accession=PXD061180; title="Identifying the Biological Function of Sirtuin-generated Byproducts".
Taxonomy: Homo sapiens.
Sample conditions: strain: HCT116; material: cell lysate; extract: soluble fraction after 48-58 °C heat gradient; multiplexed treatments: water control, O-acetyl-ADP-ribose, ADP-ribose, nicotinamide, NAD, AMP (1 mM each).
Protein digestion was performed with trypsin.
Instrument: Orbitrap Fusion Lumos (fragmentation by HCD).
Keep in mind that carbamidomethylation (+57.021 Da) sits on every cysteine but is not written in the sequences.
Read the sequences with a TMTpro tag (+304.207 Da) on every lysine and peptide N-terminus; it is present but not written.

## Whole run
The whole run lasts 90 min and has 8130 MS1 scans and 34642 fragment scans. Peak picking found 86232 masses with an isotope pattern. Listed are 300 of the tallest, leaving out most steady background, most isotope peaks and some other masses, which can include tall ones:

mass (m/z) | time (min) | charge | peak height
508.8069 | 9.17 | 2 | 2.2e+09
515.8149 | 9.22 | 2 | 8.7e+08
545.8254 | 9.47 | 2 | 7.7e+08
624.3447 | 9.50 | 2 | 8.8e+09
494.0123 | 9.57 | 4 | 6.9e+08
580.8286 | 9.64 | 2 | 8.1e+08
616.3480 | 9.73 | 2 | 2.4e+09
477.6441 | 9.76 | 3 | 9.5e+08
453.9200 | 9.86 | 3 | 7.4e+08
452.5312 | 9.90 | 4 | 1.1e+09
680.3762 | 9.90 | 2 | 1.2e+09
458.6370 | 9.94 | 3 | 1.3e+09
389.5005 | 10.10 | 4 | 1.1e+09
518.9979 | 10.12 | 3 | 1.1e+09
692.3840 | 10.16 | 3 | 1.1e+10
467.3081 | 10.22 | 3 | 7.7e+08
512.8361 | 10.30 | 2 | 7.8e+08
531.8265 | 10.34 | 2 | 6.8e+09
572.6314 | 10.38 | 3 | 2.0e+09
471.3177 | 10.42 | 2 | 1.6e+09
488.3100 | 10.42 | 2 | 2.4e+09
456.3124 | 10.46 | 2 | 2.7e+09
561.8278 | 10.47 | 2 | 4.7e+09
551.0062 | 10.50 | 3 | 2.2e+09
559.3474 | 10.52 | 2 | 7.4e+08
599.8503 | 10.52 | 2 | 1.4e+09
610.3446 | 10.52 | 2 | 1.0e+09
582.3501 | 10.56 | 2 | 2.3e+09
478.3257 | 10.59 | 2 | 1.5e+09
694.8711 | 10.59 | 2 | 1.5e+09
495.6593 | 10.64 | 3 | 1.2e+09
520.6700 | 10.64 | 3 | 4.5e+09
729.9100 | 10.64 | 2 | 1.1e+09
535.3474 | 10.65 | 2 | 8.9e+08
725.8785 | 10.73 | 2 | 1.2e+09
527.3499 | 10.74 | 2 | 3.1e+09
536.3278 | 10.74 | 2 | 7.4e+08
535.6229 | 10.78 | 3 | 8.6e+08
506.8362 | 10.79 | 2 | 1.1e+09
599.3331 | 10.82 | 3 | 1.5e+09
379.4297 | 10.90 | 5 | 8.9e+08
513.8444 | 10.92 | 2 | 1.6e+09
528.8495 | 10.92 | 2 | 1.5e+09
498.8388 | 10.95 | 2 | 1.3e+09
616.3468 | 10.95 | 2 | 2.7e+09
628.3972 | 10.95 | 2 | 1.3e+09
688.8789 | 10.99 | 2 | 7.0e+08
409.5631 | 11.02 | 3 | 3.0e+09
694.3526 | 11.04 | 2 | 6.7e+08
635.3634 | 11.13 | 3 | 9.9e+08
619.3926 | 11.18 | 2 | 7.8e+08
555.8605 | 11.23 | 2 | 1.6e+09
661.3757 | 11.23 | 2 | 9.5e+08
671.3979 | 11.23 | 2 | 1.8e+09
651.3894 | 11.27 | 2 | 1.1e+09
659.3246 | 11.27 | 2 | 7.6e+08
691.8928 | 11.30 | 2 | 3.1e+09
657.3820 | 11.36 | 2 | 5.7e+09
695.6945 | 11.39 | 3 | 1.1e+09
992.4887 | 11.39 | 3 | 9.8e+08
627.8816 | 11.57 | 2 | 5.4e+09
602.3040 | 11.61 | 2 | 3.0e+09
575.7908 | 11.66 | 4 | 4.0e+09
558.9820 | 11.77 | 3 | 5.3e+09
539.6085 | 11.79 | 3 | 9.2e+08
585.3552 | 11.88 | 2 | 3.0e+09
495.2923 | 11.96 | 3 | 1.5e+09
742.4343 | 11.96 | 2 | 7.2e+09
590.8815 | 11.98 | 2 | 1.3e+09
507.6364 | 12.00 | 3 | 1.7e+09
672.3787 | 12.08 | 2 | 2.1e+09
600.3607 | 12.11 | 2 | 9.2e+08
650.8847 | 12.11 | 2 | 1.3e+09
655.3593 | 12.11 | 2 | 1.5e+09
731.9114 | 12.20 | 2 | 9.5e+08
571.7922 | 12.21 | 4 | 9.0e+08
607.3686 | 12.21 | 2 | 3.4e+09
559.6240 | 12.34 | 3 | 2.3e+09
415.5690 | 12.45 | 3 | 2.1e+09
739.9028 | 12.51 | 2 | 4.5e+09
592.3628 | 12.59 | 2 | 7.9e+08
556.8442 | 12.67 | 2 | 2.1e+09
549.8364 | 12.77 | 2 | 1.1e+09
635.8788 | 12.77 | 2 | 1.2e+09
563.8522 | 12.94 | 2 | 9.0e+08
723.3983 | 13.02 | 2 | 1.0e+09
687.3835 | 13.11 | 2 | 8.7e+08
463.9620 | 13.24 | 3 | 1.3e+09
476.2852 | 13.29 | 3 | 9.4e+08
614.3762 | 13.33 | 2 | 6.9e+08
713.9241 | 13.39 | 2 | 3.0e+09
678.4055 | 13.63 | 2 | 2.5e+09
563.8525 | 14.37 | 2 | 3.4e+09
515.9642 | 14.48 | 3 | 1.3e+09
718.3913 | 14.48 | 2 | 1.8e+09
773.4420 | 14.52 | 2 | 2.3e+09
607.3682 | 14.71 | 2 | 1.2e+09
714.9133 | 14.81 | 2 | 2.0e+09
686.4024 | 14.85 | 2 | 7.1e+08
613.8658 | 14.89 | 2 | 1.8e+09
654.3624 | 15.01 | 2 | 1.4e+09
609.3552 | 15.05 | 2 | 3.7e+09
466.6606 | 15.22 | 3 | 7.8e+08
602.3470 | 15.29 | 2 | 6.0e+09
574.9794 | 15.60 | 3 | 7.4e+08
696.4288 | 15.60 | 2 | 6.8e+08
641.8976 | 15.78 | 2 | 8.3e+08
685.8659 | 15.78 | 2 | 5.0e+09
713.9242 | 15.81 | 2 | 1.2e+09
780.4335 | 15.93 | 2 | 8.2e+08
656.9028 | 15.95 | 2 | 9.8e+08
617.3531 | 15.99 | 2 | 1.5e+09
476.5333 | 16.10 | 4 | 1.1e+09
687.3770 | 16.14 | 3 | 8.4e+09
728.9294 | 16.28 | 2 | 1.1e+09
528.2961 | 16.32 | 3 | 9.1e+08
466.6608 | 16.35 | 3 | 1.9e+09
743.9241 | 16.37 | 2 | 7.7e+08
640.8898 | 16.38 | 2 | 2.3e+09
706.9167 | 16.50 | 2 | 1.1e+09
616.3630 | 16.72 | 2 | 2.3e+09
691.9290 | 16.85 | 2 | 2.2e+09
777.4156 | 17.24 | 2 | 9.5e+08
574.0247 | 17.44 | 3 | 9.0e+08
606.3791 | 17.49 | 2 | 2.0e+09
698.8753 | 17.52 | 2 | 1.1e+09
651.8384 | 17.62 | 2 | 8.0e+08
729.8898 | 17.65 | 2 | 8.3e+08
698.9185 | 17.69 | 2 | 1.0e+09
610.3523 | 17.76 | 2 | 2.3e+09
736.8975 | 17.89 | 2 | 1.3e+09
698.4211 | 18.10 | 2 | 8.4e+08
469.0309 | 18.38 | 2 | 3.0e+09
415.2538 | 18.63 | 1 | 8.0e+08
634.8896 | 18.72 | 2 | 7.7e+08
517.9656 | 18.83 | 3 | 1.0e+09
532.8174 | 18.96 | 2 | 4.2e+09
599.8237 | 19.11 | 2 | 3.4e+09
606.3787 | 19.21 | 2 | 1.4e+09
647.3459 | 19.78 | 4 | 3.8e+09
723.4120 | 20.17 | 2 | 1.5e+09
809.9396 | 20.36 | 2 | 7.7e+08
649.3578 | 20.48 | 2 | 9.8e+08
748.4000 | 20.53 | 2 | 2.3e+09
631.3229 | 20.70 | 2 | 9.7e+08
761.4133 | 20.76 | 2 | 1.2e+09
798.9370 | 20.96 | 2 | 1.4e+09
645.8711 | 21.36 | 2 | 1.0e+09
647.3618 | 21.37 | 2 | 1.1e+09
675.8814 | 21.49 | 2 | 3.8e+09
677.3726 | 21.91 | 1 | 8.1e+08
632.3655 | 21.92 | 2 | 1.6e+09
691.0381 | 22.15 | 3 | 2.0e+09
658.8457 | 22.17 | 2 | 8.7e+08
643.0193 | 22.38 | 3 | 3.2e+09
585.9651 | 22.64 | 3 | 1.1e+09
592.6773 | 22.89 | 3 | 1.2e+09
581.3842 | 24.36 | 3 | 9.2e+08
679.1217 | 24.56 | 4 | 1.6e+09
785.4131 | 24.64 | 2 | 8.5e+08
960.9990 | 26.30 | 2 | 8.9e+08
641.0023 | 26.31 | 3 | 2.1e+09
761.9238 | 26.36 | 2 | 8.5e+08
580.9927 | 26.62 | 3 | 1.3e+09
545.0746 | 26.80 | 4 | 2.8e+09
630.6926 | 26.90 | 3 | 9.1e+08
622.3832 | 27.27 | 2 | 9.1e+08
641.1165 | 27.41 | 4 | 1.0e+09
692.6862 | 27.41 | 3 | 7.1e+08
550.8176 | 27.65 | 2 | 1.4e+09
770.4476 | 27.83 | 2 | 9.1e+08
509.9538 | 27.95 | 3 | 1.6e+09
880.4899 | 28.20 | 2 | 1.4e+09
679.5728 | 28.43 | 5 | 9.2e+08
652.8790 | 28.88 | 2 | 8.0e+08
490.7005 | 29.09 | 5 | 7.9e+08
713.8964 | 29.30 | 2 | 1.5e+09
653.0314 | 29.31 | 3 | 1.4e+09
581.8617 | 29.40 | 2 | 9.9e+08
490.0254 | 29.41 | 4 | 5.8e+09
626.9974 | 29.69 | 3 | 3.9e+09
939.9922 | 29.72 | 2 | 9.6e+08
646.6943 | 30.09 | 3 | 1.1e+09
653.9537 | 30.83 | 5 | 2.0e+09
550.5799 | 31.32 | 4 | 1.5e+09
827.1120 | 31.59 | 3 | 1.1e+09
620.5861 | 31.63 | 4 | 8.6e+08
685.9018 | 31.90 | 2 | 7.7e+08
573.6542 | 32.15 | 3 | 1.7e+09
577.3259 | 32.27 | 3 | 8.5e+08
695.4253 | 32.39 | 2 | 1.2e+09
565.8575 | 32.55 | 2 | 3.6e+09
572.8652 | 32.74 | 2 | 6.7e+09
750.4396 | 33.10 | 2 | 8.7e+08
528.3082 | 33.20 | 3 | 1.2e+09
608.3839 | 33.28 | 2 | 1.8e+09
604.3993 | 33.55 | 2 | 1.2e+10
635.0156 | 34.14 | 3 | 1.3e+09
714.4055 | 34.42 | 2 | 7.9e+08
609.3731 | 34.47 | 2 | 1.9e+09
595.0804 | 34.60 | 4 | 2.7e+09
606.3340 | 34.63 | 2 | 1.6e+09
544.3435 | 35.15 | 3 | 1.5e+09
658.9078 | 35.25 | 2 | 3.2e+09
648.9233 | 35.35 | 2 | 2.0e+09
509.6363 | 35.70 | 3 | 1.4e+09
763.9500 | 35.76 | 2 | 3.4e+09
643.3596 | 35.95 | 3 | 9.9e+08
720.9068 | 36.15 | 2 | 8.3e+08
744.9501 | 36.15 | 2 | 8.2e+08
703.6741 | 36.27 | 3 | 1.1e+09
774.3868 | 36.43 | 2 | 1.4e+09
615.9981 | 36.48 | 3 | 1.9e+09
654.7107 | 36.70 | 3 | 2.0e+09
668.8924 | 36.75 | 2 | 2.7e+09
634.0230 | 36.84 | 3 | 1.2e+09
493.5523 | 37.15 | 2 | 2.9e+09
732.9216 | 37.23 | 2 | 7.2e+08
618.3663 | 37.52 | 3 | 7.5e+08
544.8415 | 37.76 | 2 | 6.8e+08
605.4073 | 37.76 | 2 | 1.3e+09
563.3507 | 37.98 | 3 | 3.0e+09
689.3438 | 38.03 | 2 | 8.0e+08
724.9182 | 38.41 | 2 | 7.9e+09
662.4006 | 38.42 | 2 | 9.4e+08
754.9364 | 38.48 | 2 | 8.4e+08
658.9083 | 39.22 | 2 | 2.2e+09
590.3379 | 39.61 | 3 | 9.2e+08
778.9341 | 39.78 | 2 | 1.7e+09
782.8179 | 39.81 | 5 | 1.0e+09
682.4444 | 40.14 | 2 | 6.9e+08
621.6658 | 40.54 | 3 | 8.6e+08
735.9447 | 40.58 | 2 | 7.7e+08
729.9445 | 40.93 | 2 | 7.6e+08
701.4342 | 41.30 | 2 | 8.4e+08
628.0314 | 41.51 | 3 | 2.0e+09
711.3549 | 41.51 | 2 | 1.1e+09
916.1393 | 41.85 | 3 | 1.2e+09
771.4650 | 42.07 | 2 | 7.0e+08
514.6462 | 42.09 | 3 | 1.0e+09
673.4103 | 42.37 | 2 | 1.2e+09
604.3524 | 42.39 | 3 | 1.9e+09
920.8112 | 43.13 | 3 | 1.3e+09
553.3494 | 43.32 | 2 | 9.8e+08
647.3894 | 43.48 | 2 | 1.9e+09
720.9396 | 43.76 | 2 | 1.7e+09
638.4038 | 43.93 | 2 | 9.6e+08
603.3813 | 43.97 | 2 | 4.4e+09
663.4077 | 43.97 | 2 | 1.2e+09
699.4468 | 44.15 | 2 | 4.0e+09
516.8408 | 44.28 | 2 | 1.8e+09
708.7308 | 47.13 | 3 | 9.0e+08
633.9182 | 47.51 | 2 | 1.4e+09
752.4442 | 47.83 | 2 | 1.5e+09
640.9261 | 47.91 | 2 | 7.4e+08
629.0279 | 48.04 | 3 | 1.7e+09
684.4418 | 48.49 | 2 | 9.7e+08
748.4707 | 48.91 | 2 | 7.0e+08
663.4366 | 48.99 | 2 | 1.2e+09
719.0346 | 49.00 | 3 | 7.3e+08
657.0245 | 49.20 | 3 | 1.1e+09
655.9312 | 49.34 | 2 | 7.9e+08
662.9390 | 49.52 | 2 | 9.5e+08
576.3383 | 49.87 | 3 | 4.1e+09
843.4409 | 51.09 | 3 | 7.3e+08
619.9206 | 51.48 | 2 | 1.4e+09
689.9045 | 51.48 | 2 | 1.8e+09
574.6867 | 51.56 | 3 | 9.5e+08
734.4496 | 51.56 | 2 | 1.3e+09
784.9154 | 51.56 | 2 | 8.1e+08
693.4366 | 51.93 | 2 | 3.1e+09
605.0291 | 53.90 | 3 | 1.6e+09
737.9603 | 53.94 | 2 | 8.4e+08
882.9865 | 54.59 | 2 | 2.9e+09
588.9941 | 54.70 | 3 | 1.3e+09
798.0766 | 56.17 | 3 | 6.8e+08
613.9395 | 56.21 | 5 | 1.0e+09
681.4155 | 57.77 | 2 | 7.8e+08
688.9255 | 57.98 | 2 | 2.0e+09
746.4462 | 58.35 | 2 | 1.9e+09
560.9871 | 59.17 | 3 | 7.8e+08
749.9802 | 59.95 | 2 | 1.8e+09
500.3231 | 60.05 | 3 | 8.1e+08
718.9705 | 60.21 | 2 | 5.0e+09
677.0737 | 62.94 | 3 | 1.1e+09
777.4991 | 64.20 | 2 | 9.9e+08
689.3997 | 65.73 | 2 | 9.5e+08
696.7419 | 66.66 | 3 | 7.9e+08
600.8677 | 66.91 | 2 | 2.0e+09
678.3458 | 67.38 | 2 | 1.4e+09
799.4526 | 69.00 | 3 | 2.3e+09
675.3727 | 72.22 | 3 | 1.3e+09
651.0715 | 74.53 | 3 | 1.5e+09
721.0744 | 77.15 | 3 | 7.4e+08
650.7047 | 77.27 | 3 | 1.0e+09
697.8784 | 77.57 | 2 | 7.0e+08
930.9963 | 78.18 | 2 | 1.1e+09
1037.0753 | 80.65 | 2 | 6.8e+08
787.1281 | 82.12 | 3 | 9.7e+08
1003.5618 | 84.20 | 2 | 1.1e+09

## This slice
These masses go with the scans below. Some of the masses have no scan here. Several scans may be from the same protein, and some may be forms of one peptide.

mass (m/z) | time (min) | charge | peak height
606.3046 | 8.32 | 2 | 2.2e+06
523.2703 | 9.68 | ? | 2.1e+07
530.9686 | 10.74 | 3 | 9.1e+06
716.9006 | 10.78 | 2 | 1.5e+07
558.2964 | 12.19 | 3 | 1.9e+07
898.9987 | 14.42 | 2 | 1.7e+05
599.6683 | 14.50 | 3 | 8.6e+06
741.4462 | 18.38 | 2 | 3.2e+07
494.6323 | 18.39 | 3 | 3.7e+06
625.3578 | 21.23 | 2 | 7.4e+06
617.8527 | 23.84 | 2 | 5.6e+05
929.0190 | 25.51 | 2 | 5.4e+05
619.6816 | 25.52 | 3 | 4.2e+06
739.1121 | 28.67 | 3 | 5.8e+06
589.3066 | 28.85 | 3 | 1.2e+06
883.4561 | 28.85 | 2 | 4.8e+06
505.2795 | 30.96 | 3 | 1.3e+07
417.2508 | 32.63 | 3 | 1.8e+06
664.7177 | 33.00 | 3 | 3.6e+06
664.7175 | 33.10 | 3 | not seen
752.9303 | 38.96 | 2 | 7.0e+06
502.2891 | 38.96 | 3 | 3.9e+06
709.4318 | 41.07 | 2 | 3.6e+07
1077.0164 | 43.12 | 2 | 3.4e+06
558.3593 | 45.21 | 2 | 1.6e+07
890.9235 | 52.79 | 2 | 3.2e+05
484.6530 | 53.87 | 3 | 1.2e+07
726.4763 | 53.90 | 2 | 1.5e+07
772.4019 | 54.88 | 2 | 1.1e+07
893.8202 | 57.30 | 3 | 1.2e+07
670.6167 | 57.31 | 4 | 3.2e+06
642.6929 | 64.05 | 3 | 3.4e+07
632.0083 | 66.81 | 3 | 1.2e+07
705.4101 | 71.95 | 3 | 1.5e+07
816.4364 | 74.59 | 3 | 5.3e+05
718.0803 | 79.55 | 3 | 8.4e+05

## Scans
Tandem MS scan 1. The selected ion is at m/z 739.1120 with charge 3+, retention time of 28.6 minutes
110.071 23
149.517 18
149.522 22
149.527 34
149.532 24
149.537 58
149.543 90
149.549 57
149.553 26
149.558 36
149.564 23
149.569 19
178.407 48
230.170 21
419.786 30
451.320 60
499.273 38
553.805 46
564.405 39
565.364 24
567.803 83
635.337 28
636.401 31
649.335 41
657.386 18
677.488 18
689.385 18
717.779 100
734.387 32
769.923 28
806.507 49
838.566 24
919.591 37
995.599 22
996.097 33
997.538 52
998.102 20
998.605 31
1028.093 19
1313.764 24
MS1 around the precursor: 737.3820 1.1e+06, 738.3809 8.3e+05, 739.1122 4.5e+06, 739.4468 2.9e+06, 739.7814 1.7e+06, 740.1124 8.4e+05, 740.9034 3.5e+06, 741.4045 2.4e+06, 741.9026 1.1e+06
Assignments:
* 451.320 = y1+
* 564.405 = y2+
* 677.488 = y3+
* 689.385 = y9++
* 838.566 = b2+
* 419.786 = b2++
* 769.923 = b8++
* 1313.764 = y9-CH4SO+
* 657.386 = y9-CH4SO++
* 717.779 = precursor-CH4SO+++
Potential peptides: {"KTPPTM(ox)EEILK": 0.90}
Looks chimeric with: HQAQIDHYLGLANK, 3+, precursor 739.42. Ions: y2+ 565.364, y3+ 636.401, y5+ 806.507, y6+ 919.591, b6+ 997.538

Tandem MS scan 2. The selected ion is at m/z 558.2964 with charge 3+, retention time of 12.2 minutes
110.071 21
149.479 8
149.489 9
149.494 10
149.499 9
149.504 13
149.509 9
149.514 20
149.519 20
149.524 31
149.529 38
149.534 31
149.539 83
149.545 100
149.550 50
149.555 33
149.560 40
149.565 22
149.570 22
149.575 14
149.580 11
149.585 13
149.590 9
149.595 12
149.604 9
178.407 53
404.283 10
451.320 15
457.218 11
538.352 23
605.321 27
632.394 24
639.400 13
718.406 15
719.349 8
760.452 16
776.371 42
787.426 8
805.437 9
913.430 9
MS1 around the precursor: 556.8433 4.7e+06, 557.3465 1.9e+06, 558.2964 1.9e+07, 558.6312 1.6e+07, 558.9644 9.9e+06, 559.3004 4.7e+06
Assignments:
* 719.349 = y6+
* 776.371 = y7+
* 913.430 = y8+
* 457.218 = y8++
* 404.283 = b1+
* 632.394 = b3+
* 760.452 = b4+
* 110.071 = imm H
Potential peptides: {"VIDQHGCEAIAR": 0.90}

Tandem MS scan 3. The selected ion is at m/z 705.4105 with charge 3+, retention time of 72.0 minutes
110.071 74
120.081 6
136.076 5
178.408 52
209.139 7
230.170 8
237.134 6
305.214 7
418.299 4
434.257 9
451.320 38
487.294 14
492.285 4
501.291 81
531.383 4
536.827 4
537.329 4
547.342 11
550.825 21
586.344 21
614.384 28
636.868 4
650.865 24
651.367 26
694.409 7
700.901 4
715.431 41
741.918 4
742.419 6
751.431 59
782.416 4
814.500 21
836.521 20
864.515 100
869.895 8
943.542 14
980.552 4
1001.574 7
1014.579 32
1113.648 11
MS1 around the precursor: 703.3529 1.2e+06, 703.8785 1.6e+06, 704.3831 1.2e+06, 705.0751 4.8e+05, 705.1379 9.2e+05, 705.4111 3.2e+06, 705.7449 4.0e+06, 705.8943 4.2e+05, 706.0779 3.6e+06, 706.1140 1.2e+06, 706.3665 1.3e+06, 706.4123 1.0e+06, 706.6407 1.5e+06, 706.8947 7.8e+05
Assignments:
* 451.320 = y1+
* 614.384 = y2+
* 715.431 = y3+
* 814.500 = y4+
* 943.542 = y5+
* 1014.579 = y6+
* 1113.648 = y7+
* 434.257 = b1+
* 547.342 = b2+
* 694.409 = b3+
* 751.431 = b4+
* 864.515 = b5+
* 1001.574 = b6+
* 501.291 = b6++
* 550.825 = b7++
* 586.344 = b8++
* 650.865 = b9++
* 492.285 = b6-H2O++
* 741.918 = b11-H2O++
* 836.521 = a5+
* 209.139 = int(HV-CO)
* 237.134 = int(HV)
* 110.071 = imm H
* 120.081 = imm F
* 136.076 = imm Y
* 305.214 = whole tag
* 651.367 = b9++ iso1
* 742.419 = b11-H2O++ iso1
Potential peptides: {"ELFGIHVAEVTYK": 0.99}

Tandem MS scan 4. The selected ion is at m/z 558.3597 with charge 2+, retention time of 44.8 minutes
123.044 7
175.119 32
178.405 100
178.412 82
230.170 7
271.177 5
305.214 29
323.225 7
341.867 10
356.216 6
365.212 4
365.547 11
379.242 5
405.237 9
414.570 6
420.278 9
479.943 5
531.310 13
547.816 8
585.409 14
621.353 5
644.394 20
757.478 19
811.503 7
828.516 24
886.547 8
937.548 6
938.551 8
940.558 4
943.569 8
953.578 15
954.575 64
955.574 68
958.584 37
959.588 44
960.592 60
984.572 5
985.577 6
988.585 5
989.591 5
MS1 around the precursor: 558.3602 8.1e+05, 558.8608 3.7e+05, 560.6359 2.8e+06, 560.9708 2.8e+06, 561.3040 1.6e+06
Assignments:
* 175.119 = y1+
* 585.409 = y5+
* 531.310 = b2+
* 644.394 = b3+
* 757.478 = b4+
* 828.516 = b5+
* 271.177 = y2-NH3+
* 305.214 = whole tag
Potential peptides: {"PELLAIR": 0.80}

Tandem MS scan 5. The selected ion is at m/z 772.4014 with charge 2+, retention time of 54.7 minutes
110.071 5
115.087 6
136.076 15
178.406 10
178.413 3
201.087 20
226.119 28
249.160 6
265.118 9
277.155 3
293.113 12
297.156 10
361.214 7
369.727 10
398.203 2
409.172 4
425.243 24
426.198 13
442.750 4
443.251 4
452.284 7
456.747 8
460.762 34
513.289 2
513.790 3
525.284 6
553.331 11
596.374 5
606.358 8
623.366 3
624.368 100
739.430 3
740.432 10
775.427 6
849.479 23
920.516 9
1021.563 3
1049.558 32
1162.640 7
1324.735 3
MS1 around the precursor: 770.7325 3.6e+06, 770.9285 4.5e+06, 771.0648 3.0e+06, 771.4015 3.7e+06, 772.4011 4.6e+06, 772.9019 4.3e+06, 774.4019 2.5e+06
Assignments:
* 452.284 = b1+
* 553.331 = b2+
* 624.368 = b3+
* 849.479 = b5+
* 920.516 = b6+
* 1049.558 = b7+
* 1162.640 = b8+
* 201.087 = y2-H2O+
* 606.358 = b3-H2O+
* 596.374 = a3+
* 1021.563 = a7+
* 226.119 = int(PQ)
* 249.160 = int(LY-CO)
* 265.118 = int(YE-CO)
* 277.155 = int(LY)
* 293.113 = int(YE)
* 297.156 = int(APQ)
* 398.203 = int(TAPQ)
* 426.198 = int(PQAE)
* 136.076 = imm Y
Potential peptides: {"FTAPQAELYEA": 0.99}

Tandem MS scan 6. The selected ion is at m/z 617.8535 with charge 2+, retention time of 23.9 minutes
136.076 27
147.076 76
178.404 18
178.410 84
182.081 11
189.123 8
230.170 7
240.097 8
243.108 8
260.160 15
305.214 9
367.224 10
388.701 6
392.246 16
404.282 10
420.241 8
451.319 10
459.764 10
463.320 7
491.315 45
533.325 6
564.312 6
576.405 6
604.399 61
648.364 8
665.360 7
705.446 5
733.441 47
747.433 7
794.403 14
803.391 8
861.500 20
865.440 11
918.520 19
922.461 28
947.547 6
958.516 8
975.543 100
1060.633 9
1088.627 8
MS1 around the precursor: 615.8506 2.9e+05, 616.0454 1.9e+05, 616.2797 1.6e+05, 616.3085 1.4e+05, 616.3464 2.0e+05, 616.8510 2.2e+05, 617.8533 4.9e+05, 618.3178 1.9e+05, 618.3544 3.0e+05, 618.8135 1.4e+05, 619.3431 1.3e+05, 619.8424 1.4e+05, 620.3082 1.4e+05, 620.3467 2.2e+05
Assignments:
* 147.076 = y1+
* 260.160 = y2+
* 392.246 = b1+
* 491.315 = b2+
* 604.399 = b3+
* 733.441 = b4+
* 861.500 = b5+
* 918.520 = b6+
* 975.543 = b7+
* 1088.627 = b8+
* 958.516 = b7-NH3+
* 463.320 = a2+
* 576.405 = a3+
* 705.446 = a4+
* 947.547 = a7+
* 1060.633 = a8+
* 243.108 = int(QGG)
* 305.214 = whole tag
Potential peptides: {"SVIEQGGIQ": 0.99}

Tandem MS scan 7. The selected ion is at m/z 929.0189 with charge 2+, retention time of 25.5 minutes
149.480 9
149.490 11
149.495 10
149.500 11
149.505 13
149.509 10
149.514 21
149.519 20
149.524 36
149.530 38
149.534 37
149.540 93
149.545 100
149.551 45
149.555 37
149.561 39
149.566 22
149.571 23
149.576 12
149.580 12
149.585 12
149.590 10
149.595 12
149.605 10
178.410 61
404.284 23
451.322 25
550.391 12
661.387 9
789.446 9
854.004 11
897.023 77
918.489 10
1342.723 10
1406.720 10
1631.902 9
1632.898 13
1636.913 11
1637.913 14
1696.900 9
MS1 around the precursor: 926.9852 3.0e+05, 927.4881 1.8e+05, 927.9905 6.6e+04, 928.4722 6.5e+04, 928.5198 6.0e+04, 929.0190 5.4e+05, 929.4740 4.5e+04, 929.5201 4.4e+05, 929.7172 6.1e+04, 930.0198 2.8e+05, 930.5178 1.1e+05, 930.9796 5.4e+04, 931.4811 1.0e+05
Assignments:
* 451.322 = y1+
* 550.391 = y2+
* 404.284 = b1+
* 661.387 = b3+
* 789.446 = b4+
* 918.489 = b5+
* 1406.720 = b9+
* 1342.723 = b9-CH4SO+
* 897.023 = precursor-CH4SO++
Potential peptides: {"VQEQEM(ox)ELVK": 0.90}

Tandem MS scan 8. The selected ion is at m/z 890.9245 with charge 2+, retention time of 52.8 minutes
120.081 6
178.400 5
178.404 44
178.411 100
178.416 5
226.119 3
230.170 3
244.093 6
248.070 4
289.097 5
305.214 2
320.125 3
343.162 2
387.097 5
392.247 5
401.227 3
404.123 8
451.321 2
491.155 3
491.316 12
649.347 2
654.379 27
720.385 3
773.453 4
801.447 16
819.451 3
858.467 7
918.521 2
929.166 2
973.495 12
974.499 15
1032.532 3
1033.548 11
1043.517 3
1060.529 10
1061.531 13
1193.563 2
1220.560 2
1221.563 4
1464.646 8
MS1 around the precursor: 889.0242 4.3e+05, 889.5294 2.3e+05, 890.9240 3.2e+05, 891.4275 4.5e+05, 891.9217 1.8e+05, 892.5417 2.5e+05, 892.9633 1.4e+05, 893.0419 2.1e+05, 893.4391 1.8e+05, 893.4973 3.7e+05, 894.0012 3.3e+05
Assignments:
* 392.247 = b1+
* 491.316 = b2+
* 654.379 = b3+
* 801.447 = b4+
* 858.467 = b5+
* 973.495 = b6+
* 1060.529 = b7+
* 1220.560 = b8+
* 773.453 = a4+
* 1032.532 = a7+
* 320.125 = int(FGD)
* 343.162 = int(QDV)
* 404.123 = int(CQD)
* 491.155 = int(DSCQ)
* 120.081 = imm F
* 305.214 = whole tag
* 1061.531 = b7+ iso1
Potential peptides: {"SVYFGDSCQDVLS": 0.99}

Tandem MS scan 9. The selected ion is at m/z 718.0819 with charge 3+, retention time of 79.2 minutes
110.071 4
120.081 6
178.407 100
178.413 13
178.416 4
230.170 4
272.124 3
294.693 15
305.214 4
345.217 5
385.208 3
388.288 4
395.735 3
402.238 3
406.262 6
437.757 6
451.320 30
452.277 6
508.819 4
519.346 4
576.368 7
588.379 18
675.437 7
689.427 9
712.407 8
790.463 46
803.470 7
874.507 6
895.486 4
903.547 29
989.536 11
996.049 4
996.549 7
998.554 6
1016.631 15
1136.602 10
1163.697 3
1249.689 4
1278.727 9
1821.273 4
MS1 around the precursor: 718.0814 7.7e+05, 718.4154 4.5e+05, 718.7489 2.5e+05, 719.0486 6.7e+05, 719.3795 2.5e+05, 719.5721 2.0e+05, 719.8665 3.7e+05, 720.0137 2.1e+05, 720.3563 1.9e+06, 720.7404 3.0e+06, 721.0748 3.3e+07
Assignments:
* 451.320 = y1+
* 588.379 = y2+
* 294.693 = y2++
* 689.427 = y3+
* 345.217 = y3++
* 803.470 = y4+
* 402.238 = y4++
* 874.507 = y5+
* 437.757 = y5++
* 989.536 = y6+
* 1136.602 = y7+
* 1249.689 = y8+
* 406.262 = b1+
* 519.346 = b2+
* 576.368 = b3+
* 675.437 = b4+
* 790.463 = b5+
* 903.547 = b6+
* 1016.631 = b7+
* 1163.697 = b8+
* 1278.727 = b9+
* 712.407 = precursor-NH3+++
* 272.124 = int(GVD)
* 385.208 = int(LGVD)
* 110.071 = imm H
* 120.081 = imm F
* 305.214 = whole tag
Potential peptides: {"TLGVDILFDANTHK": 0.99}

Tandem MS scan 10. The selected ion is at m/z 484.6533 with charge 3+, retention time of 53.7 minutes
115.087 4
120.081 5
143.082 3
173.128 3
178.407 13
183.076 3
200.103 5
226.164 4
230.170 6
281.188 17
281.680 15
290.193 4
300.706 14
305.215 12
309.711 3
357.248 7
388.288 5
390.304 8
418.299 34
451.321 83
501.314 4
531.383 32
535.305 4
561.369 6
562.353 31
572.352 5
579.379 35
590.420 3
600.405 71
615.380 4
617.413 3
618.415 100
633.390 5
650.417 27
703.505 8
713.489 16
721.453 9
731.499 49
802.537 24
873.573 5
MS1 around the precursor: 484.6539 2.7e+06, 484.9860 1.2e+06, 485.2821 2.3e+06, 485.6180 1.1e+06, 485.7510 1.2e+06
Assignments:
* 451.321 = y1+
* 226.164 = y1++
* 579.379 = y2+
* 290.193 = y2++
* 650.417 = y3+
* 721.453 = y4+
* 418.299 = b1+
* 531.383 = b2+
* 618.415 = b3+
* 731.499 = b4+
* 802.537 = b5+
* 873.573 = b6+
* 561.369 = y2-H2O+
* 562.353 = y2-NH3+
* 281.680 = y2-NH3++
* 633.390 = y3-NH3+
* 600.405 = b3-H2O+
* 713.489 = b4-H2O+
* 390.304 = a1+
* 590.420 = a3+
* 703.505 = a4+
* 115.087 = int(AA-CO)
* 143.082 = int(AA)
* 200.103 = int(AQ)
* 305.215 = whole tag
Potential peptides: {"LISLAAQK": 0.99}

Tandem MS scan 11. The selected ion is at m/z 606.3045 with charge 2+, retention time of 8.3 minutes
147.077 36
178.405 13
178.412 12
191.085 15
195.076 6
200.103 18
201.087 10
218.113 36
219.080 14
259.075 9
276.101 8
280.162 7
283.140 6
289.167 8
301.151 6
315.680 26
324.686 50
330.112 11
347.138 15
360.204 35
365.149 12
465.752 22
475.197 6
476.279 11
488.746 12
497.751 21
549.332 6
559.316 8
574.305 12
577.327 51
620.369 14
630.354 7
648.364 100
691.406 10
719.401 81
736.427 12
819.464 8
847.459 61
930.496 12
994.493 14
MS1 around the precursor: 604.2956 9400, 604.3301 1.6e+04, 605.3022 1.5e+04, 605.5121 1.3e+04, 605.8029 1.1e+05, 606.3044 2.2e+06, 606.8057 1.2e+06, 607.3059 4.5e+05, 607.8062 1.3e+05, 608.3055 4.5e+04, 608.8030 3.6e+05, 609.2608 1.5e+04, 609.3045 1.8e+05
Assignments:
* 147.077 = y1+
* 218.113 = y2+
* 365.149 = y3+
* 476.279 = b2+
* 577.327 = b3+
* 648.364 = b4+
* 719.401 = b5+
* 847.459 = b6+
* 994.493 = b7+
* 200.103 = y2-H2O+
* 201.087 = y2-NH3+
* 301.151 = y3-CH4SO+
* 347.138 = y3-H2O+
* 475.197 = y4-H2O+
* 559.316 = b3-H2O+
* 630.354 = b4-H2O+
* 930.496 = b7-CH4SO+
* 549.332 = a3+
* 620.369 = a4+
* 691.406 = a5+
* 819.464 = a6+
* 574.305 = precursor-CH4SO++
* 191.085 = int(M(ox)A-CO)
* 219.080 = int(M(ox)A)
* 276.101 = int(QM(ox))
Potential peptides: {"GNTAAQM(ox)AQ": 0.99}

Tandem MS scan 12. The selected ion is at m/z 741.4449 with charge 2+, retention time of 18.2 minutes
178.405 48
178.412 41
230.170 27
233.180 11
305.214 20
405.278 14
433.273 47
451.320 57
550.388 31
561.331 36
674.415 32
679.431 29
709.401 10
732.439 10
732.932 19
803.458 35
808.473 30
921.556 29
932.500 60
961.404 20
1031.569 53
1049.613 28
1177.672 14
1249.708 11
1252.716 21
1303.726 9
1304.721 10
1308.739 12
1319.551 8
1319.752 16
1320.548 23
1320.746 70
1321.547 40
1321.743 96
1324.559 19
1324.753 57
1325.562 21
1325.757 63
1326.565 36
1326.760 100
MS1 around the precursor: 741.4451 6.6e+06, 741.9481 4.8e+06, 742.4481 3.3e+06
Assignments:
* 451.320 = y1+
* 550.388 = y2+
* 679.431 = y3+
* 808.473 = y4+
* 921.556 = y5+
* 1049.613 = y6+
* 433.273 = b1+
* 561.331 = b2+
* 674.415 = b3+
* 803.458 = b4+
* 932.500 = b5+
* 1031.569 = b6+
* 405.278 = a1+
* 732.439 = precursor-H2O++
* 732.932 = precursor-NH3++
* 305.214 = whole tag
Potential peptides: {"QQLEEVK": 0.99}

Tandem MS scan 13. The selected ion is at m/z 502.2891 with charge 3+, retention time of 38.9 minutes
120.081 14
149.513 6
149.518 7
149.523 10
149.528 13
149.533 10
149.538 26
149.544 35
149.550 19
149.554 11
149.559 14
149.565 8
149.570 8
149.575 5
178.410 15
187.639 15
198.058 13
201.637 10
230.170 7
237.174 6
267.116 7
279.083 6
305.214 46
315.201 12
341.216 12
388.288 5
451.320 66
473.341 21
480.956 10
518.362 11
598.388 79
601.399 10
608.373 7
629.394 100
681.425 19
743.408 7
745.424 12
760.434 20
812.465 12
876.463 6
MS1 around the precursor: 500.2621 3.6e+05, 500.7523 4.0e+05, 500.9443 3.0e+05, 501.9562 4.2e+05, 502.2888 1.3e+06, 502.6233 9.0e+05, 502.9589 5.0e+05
Assignments:
* 451.320 = y1+
* 598.388 = y2+
* 745.424 = y3+
* 876.463 = y4+
* 629.394 = b3+
* 760.434 = b4+
* 681.425 = y3-CH4SO+
* 812.465 = y4-CH4SO+
* 743.408 = b4-NH3+
* 473.341 = a2+
* 601.399 = a3+
* 480.956 = precursor-CH4SO+++
* 279.083 = int(MM(ox))
* 120.081 = imm F
* 305.214 = whole tag
Potential peptides: {"PVQMM(ox)FK": 0.98}

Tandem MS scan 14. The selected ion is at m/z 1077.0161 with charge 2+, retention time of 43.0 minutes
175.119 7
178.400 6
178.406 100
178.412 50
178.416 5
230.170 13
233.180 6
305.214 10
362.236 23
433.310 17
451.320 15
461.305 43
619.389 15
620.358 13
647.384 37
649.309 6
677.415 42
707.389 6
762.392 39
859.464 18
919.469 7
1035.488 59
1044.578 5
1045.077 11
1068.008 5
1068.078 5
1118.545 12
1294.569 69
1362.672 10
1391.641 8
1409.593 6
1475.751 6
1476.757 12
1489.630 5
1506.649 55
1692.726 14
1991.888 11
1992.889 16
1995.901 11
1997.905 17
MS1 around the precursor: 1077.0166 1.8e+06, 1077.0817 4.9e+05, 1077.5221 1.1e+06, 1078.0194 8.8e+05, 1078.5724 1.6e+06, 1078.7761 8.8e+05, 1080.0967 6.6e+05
Assignments:
* 175.119 = y1+
* 649.309 = y5+
* 762.392 = y6+
* 1035.488 = y9+
* 1294.569 = y12+
* 1409.593 = y13+
* 1506.649 = y14+
* 1692.726 = y15+
* 362.236 = b1+
* 461.305 = b2+
* 647.384 = b3+
* 859.464 = b5+
* 1118.545 = b8+
* 1391.641 = b11+
* 1489.630 = y14-NH3+
* 433.310 = a2+
* 619.389 = a3+
* 1068.008 = precursor-H2O++
* 305.214 = whole tag
Potential peptides: {"GVWPDGSDGTDINSLCR": 0.99}

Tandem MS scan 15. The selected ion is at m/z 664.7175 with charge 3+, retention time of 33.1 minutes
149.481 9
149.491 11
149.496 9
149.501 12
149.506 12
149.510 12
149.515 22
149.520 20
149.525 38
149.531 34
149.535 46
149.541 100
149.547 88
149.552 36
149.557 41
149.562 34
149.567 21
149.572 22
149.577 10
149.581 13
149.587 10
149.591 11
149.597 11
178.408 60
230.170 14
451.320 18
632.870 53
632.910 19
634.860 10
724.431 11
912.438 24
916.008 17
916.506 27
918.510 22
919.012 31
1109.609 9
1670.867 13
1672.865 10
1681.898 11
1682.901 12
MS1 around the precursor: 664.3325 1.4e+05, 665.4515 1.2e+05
Assignments:
* 451.320 = y1+
* 724.431 = y3+
* 634.860 = b5++
Potential peptides: {"KWTEDSWK": 0.90}

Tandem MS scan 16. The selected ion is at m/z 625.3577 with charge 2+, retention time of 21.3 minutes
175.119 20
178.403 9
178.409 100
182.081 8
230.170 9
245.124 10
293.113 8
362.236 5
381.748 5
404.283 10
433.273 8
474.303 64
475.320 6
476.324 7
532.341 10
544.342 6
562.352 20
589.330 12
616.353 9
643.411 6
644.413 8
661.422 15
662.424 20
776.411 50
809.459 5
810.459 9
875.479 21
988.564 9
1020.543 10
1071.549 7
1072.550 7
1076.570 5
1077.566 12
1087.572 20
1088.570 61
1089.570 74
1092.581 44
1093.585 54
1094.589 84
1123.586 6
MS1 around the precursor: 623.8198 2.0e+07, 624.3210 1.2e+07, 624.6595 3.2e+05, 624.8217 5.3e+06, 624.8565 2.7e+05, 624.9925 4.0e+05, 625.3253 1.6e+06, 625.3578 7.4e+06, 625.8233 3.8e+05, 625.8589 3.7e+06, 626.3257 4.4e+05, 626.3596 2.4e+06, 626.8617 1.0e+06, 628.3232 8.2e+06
Assignments:
* 175.119 = y1+
* 474.303 = y4+
* 589.330 = y5+
* 362.236 = b1+
* 433.273 = b2+
* 532.341 = b3+
* 776.411 = b5+
* 875.479 = b6+
* 988.564 = b7+
* 245.124 = y2-NH3+
* 616.353 = precursor-H2O++
Potential peptides: {"GAVEDVISR": 0.99}

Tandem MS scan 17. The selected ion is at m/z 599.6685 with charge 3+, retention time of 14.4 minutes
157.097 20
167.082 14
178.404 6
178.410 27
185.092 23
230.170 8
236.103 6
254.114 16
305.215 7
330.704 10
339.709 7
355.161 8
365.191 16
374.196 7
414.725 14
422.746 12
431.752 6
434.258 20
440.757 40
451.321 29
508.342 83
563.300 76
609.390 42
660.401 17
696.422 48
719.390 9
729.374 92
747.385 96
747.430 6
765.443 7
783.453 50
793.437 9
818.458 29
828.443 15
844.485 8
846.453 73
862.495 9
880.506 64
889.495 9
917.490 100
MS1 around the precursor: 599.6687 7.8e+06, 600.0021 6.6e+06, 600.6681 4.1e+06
Assignments:
* 451.321 = y1+
* 508.342 = y2+
* 609.390 = y3+
* 696.422 = y4+
* 783.453 = y5+
* 880.506 = y6+
* 440.757 = y6++
* 434.258 = b1+
* 563.300 = b2+
* 747.385 = b4+
* 846.453 = b5+
* 917.490 = b6+
* 339.709 = y4-H2O++
* 765.443 = y5-H2O+
* 862.495 = y6-H2O+
* 431.752 = y6-H2O++
* 729.374 = b4-H2O+
* 828.443 = b5-H2O+
* 719.390 = a4+
* 818.458 = a5+
* 889.495 = a6+
* 157.097 = int(PS-CO)
* 167.082 = int(PS-H2O)
* 185.092 = int(PS)
* 305.215 = whole tag
Potential peptides: {"EEPSVAPSSTGK": 0.99}

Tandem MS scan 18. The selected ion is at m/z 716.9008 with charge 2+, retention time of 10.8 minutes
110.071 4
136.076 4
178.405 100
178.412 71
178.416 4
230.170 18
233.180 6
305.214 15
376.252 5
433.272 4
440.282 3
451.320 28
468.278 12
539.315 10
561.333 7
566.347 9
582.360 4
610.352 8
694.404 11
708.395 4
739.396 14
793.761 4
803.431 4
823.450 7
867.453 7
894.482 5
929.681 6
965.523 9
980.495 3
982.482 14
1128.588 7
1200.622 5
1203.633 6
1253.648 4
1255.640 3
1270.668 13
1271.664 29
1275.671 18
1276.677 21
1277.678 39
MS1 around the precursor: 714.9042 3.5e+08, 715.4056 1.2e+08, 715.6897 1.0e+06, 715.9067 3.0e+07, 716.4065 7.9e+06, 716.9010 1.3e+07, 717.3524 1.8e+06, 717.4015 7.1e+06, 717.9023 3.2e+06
Assignments:
* 451.320 = y1+
* 566.347 = y2+
* 694.404 = y3+
* 823.450 = y4+
* 894.482 = y5+
* 965.523 = y6+
* 468.278 = b1+
* 539.315 = b2+
* 610.352 = b3+
* 739.396 = b4+
* 867.453 = b5+
* 982.482 = b6+
* 440.282 = a1+
* 582.360 = a3+
* 136.076 = imm Y
* 305.214 = whole tag
Potential peptides: {"YAAEQDK": 0.99}

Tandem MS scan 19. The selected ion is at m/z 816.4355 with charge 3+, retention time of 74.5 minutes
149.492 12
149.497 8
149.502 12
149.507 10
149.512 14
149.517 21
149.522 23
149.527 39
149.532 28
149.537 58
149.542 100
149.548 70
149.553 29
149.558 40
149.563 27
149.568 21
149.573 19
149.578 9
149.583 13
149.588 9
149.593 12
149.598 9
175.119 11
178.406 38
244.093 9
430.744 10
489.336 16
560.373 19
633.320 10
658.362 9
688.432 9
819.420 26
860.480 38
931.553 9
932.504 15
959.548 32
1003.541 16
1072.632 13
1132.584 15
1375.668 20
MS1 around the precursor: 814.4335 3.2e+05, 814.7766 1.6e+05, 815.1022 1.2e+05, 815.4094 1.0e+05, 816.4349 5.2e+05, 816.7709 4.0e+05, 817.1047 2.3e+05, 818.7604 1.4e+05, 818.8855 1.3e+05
Assignments:
* 175.119 = y1+
* 633.320 = y5+
* 819.420 = y7+
* 932.504 = y8+
* 1003.541 = y9+
* 1132.584 = y10+
* 1375.668 = y12+
* 489.336 = b2+
* 560.373 = b3+
* 688.432 = b4+
* 860.480 = b6+
* 959.548 = b7+
* 1072.632 = b8+
* 931.553 = a7+
Potential peptides: {"ALAQDGVINEEALSVTELDR": 0.99}

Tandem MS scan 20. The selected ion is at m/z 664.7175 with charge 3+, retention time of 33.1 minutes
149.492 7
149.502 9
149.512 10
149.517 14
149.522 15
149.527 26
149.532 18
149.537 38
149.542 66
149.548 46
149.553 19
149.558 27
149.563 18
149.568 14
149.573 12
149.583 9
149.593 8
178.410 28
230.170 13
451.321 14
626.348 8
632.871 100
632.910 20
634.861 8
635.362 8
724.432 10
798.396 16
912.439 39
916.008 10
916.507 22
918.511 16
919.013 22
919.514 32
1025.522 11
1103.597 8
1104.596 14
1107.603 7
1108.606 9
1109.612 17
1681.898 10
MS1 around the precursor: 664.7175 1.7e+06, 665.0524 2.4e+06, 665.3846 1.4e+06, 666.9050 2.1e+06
The same precursor as scan 15 and at about the same time. Shared peaks include that scan's b5++, y1+ and y3+.
Assignments:
* 451.321 = y1+
* 724.432 = y3+
* 634.861 = b5++
* 626.348 = b5-NH3++
* 635.362 = b5++ iso1
Potential peptides: {"KWTEDSWK": 0.90}

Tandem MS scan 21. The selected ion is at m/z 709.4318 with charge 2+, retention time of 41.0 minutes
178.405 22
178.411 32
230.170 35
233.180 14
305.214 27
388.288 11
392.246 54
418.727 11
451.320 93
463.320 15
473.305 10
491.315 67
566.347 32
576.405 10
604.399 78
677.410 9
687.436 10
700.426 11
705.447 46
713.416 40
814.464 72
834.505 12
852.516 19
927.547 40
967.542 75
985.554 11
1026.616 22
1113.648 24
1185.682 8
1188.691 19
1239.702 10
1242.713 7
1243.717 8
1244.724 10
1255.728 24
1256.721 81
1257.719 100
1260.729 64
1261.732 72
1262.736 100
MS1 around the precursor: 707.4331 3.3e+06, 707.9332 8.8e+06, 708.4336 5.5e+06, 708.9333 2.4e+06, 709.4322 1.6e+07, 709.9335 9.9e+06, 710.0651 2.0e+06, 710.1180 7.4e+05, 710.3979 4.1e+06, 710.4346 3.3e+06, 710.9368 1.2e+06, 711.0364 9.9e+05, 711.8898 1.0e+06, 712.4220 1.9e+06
Assignments:
* 451.320 = y1+
* 566.347 = y2+
* 713.416 = y3+
* 814.464 = y4+
* 927.547 = y5+
* 1026.616 = y6+
* 392.246 = b1+
* 491.315 = b2+
* 604.399 = b3+
* 705.447 = b4+
* 852.516 = b5+
* 967.542 = b6+
* 473.305 = b2-H2O+
* 687.436 = b4-H2O+
* 834.505 = b5-H2O+
* 463.320 = a2+
* 576.405 = a3+
* 700.426 = precursor-H2O++
* 305.214 = whole tag
Potential peptides: {"SVITFDK": 0.99}

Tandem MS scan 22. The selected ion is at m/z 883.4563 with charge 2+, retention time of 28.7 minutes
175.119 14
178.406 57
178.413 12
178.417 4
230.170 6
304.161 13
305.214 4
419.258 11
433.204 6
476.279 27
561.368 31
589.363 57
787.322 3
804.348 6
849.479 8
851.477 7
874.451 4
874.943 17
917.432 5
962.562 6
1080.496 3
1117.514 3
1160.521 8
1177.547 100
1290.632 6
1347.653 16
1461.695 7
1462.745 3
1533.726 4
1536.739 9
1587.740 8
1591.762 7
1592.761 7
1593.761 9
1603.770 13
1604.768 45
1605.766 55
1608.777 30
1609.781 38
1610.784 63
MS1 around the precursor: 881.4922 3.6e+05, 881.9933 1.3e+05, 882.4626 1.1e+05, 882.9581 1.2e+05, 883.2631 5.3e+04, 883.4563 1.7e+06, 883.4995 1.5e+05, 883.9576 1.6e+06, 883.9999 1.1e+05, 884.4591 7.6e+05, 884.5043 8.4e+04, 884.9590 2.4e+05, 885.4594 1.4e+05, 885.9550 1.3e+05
Assignments:
* 175.119 = y1+
* 304.161 = y2+
* 433.204 = y3+
* 804.348 = y6+
* 917.432 = y7+
* 1080.496 = y8+
* 1177.547 = y9+
* 1290.632 = y10+
* 1347.653 = y11+
* 419.258 = b1+
* 476.279 = b2+
* 589.363 = b3+
* 849.479 = b5+
* 962.562 = b6+
* 1462.745 = b10+
* 787.322 = y6-NH3+
* 1160.521 = y9-NH3+
* 561.368 = a3+
* 874.451 = precursor-H2O++
* 874.943 = precursor-NH3++
* 305.214 = whole tag
Potential peptides: {"NGIPYLNQEEER": 0.99}

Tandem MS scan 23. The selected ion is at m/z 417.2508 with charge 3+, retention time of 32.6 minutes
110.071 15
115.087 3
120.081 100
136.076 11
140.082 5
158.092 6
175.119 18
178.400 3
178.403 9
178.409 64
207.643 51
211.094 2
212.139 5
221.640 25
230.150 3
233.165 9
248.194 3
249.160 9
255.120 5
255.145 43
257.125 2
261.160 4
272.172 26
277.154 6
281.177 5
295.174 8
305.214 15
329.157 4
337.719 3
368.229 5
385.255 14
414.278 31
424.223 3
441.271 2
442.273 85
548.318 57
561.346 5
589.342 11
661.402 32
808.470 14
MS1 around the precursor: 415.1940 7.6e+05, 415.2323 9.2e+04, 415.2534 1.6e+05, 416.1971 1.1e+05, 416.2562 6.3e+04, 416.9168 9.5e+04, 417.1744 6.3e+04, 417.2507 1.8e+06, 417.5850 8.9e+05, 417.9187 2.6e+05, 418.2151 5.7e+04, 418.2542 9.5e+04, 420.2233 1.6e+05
Assignments:
* 175.119 = y1+
* 272.172 = y2+
* 385.255 = y3+
* 548.318 = y4+
* 661.402 = y5+
* 808.470 = y6+
* 442.273 = b1+
* 221.640 = b1++
* 589.342 = b2+
* 295.174 = b2++
* 158.092 = y1-NH3+
* 255.145 = y2-NH3+
* 368.229 = y3-NH3+
* 414.278 = a1+
* 561.346 = a2+
* 233.165 = int(FL-CO)
* 249.160 = int(LY-CO)
* 261.160 = int(FL)
* 277.154 = int(LY)
* 424.223 = int(FLY)
* 110.071 = imm H
* 120.081 = imm F
* 136.076 = imm Y
* 305.214 = whole tag
Potential peptides: {"HFLYLPR": 0.99}

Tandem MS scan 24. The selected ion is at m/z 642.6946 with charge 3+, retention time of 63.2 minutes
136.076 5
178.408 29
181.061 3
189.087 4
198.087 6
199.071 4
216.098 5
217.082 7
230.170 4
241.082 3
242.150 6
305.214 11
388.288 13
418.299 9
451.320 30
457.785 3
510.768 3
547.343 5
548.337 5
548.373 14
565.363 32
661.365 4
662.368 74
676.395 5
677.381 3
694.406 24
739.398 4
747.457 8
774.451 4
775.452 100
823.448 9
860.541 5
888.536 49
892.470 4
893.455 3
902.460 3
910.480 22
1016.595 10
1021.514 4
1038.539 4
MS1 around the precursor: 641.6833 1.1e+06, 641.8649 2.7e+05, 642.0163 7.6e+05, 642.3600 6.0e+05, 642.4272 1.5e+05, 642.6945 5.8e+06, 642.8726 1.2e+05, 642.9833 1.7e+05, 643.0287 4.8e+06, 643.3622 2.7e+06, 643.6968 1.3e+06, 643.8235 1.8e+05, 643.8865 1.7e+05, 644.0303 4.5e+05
Assignments:
* 451.320 = y1+
* 565.363 = y2+
* 694.406 = y3+
* 823.448 = y4+
* 910.480 = y5+
* 1038.539 = y6+
* 418.299 = b1+
* 547.343 = b2+
* 662.368 = b3+
* 775.452 = b4+
* 888.536 = b5+
* 1016.595 = b6+
* 548.337 = y2-NH3+
* 676.395 = y3-H2O+
* 677.381 = y3-NH3+
* 892.470 = y5-H2O+
* 893.455 = y5-NH3+
* 1021.514 = y6-NH3+
* 510.768 = y6-H2O++
* 747.457 = a4+
* 860.541 = a5+
* 189.087 = int(SE-CO)
* 198.087 = int(QS-H2O)
* 199.071 = int(SE-H2O)
* 216.098 = int(QS)
* 217.082 = int(SE)
* 242.150 = int(LQ)
* 305.214 = whole tag
Potential peptides: {"IEDLLQSEENK": 0.99}

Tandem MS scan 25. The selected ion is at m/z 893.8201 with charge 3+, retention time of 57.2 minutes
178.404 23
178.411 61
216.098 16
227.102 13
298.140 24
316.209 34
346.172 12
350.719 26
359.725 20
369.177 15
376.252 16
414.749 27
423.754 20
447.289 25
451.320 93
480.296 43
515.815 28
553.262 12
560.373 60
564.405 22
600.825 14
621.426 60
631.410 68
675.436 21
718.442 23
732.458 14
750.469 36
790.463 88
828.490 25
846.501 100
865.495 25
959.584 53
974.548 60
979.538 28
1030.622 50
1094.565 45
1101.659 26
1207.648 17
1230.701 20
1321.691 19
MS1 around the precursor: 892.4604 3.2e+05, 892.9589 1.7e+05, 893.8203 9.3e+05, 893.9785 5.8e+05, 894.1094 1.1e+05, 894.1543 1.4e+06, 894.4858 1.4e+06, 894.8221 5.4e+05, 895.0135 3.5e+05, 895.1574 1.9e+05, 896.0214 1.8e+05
Assignments:
* 451.320 = y1+
* 564.405 = y2+
* 621.426 = y3+
* 750.469 = y4+
* 865.495 = y5+
* 979.538 = y6+
* 1094.565 = y7+
* 1207.648 = y8+
* 1321.691 = y9+
* 376.252 = b1+
* 447.289 = b2+
* 560.373 = b3+
* 631.410 = b4+
* 718.442 = b5+
* 846.501 = b6+
* 959.584 = b7+
* 1030.622 = b8+
* 1101.659 = b9+
* 1230.701 = b10+
* 732.458 = y4-H2O+
* 828.490 = b6-H2O+
* 216.098 = int(SQ)
Potential peptides: {"AALASQIAAEQNLDNDEGLK": 0.99}

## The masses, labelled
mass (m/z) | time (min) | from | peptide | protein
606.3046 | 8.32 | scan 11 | GNTAAQM(ox)AQ | SERPINB6
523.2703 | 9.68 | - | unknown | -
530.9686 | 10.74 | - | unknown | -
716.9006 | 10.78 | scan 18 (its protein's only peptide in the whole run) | YAAEQDK | HMOX2 (rests on one peptide)
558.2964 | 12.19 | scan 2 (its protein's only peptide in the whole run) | VIDQHGCEAIAR | RILPL1 (rests on one peptide)
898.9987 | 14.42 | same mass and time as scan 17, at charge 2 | EEPSVAPSSTGK | NDUFAF2
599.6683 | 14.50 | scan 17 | EEPSVAPSSTGK | NDUFAF2
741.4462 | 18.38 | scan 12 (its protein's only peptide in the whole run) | QQLEEVK | RUFY1 (or a close relative) (rests on one peptide)
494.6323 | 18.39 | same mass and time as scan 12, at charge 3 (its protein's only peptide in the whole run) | QQLEEVK | RUFY1 (or a close relative) (rests on one peptide)
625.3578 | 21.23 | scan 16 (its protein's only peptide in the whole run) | GAVEDVISR | NKRF (rests on one peptide)
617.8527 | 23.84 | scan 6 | SVIEQGGIQ | PDCD6IP
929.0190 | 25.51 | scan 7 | VQEQEM(ox)ELVK | EML3
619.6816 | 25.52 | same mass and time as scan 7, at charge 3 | VQEQEM(ox)ELVK | EML3
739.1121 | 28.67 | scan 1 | KTPPTM(ox)EEILK | NDUFAF2
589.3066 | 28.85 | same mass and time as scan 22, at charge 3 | NGIPYLNQEEER | PARN
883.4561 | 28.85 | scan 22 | NGIPYLNQEEER | PARN
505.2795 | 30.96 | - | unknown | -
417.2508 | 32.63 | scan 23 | HFLYLPR | TPBG
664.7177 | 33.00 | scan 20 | KWTEDSWK | PARN
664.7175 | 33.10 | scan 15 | KWTEDSWK | PARN
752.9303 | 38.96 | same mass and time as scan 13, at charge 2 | PVQMM(ox)FK | SERPINB6
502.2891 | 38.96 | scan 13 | PVQMM(ox)FK | SERPINB6
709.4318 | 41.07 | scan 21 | SVITFDK | SORL1
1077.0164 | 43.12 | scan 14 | GVWPDGSDGTDINSLCR | EML3
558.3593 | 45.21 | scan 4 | PELLAIR (uncertain) | -
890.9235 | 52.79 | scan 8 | SVYFGDSCQDVLS | PHAF1
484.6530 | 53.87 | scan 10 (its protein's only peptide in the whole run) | LISLAAQK | TAF10 (rests on one peptide)
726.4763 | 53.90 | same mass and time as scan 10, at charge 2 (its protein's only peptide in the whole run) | LISLAAQK | TAF10 (rests on one peptide)
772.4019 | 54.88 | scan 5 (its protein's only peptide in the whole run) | FTAPQAELYEA | XPNPEP3 (rests on one peptide)
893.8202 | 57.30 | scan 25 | AALASQIAAEQNLDNDEGLK | PDCD6IP
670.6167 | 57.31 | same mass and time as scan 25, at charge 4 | AALASQIAAEQNLDNDEGLK | PDCD6IP
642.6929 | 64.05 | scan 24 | IEDLLQSEENK | PARN
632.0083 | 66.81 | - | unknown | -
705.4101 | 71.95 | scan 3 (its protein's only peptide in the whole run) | ELFGIHVAEVTYK | CIAO3 (rests on one peptide)
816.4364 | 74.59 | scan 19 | ALAQDGVINEEALSVTELDR | PDCD6IP
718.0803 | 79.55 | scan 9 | TLGVDILFDANTHK | PHAF1

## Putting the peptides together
- Scans 1 and 17: 2 peptides of NADH dehydrogenase [ubiquinone] 1 alpha subcomplex assembly factor 2 (NDUFAF2, Q8N183). These scans cover residues 80-90 and 141-152 of its 169 residues.
- Scans 6, 19 and 25: 3 peptides of Programmed cell death 6-interacting protein (PDCD6IP, Q8WUM4). These scans cover residues 128-147, 423-431 and 587-606 of its 868 residues.
- Scans 7 and 14: 2 peptides of Echinoderm microtubule-associated protein-like 3 (EML3, Q32P44). These scans cover residues 25-34 and 786-802 of its 896 residues.
- Scans 8 and 9: 2 peptides of Phagosome assembly factor 1 (PHAF1, Q9BSU1). These scans cover residues 238-250 and 290-303 of its 422 residues.
- Scans 11 and 13: 2 peptides of Serpin B6 (SERPINB6, P35237). These scans cover residues 47-55 and 196-202 of its 376 residues.
- Scans 15, 20, 22 and 24: 3 peptides of Poly(A)-specific ribonuclease PARN (PARN, O95453). These scans cover residues 129-140, 188-198 and 525-532 of its 639 residues.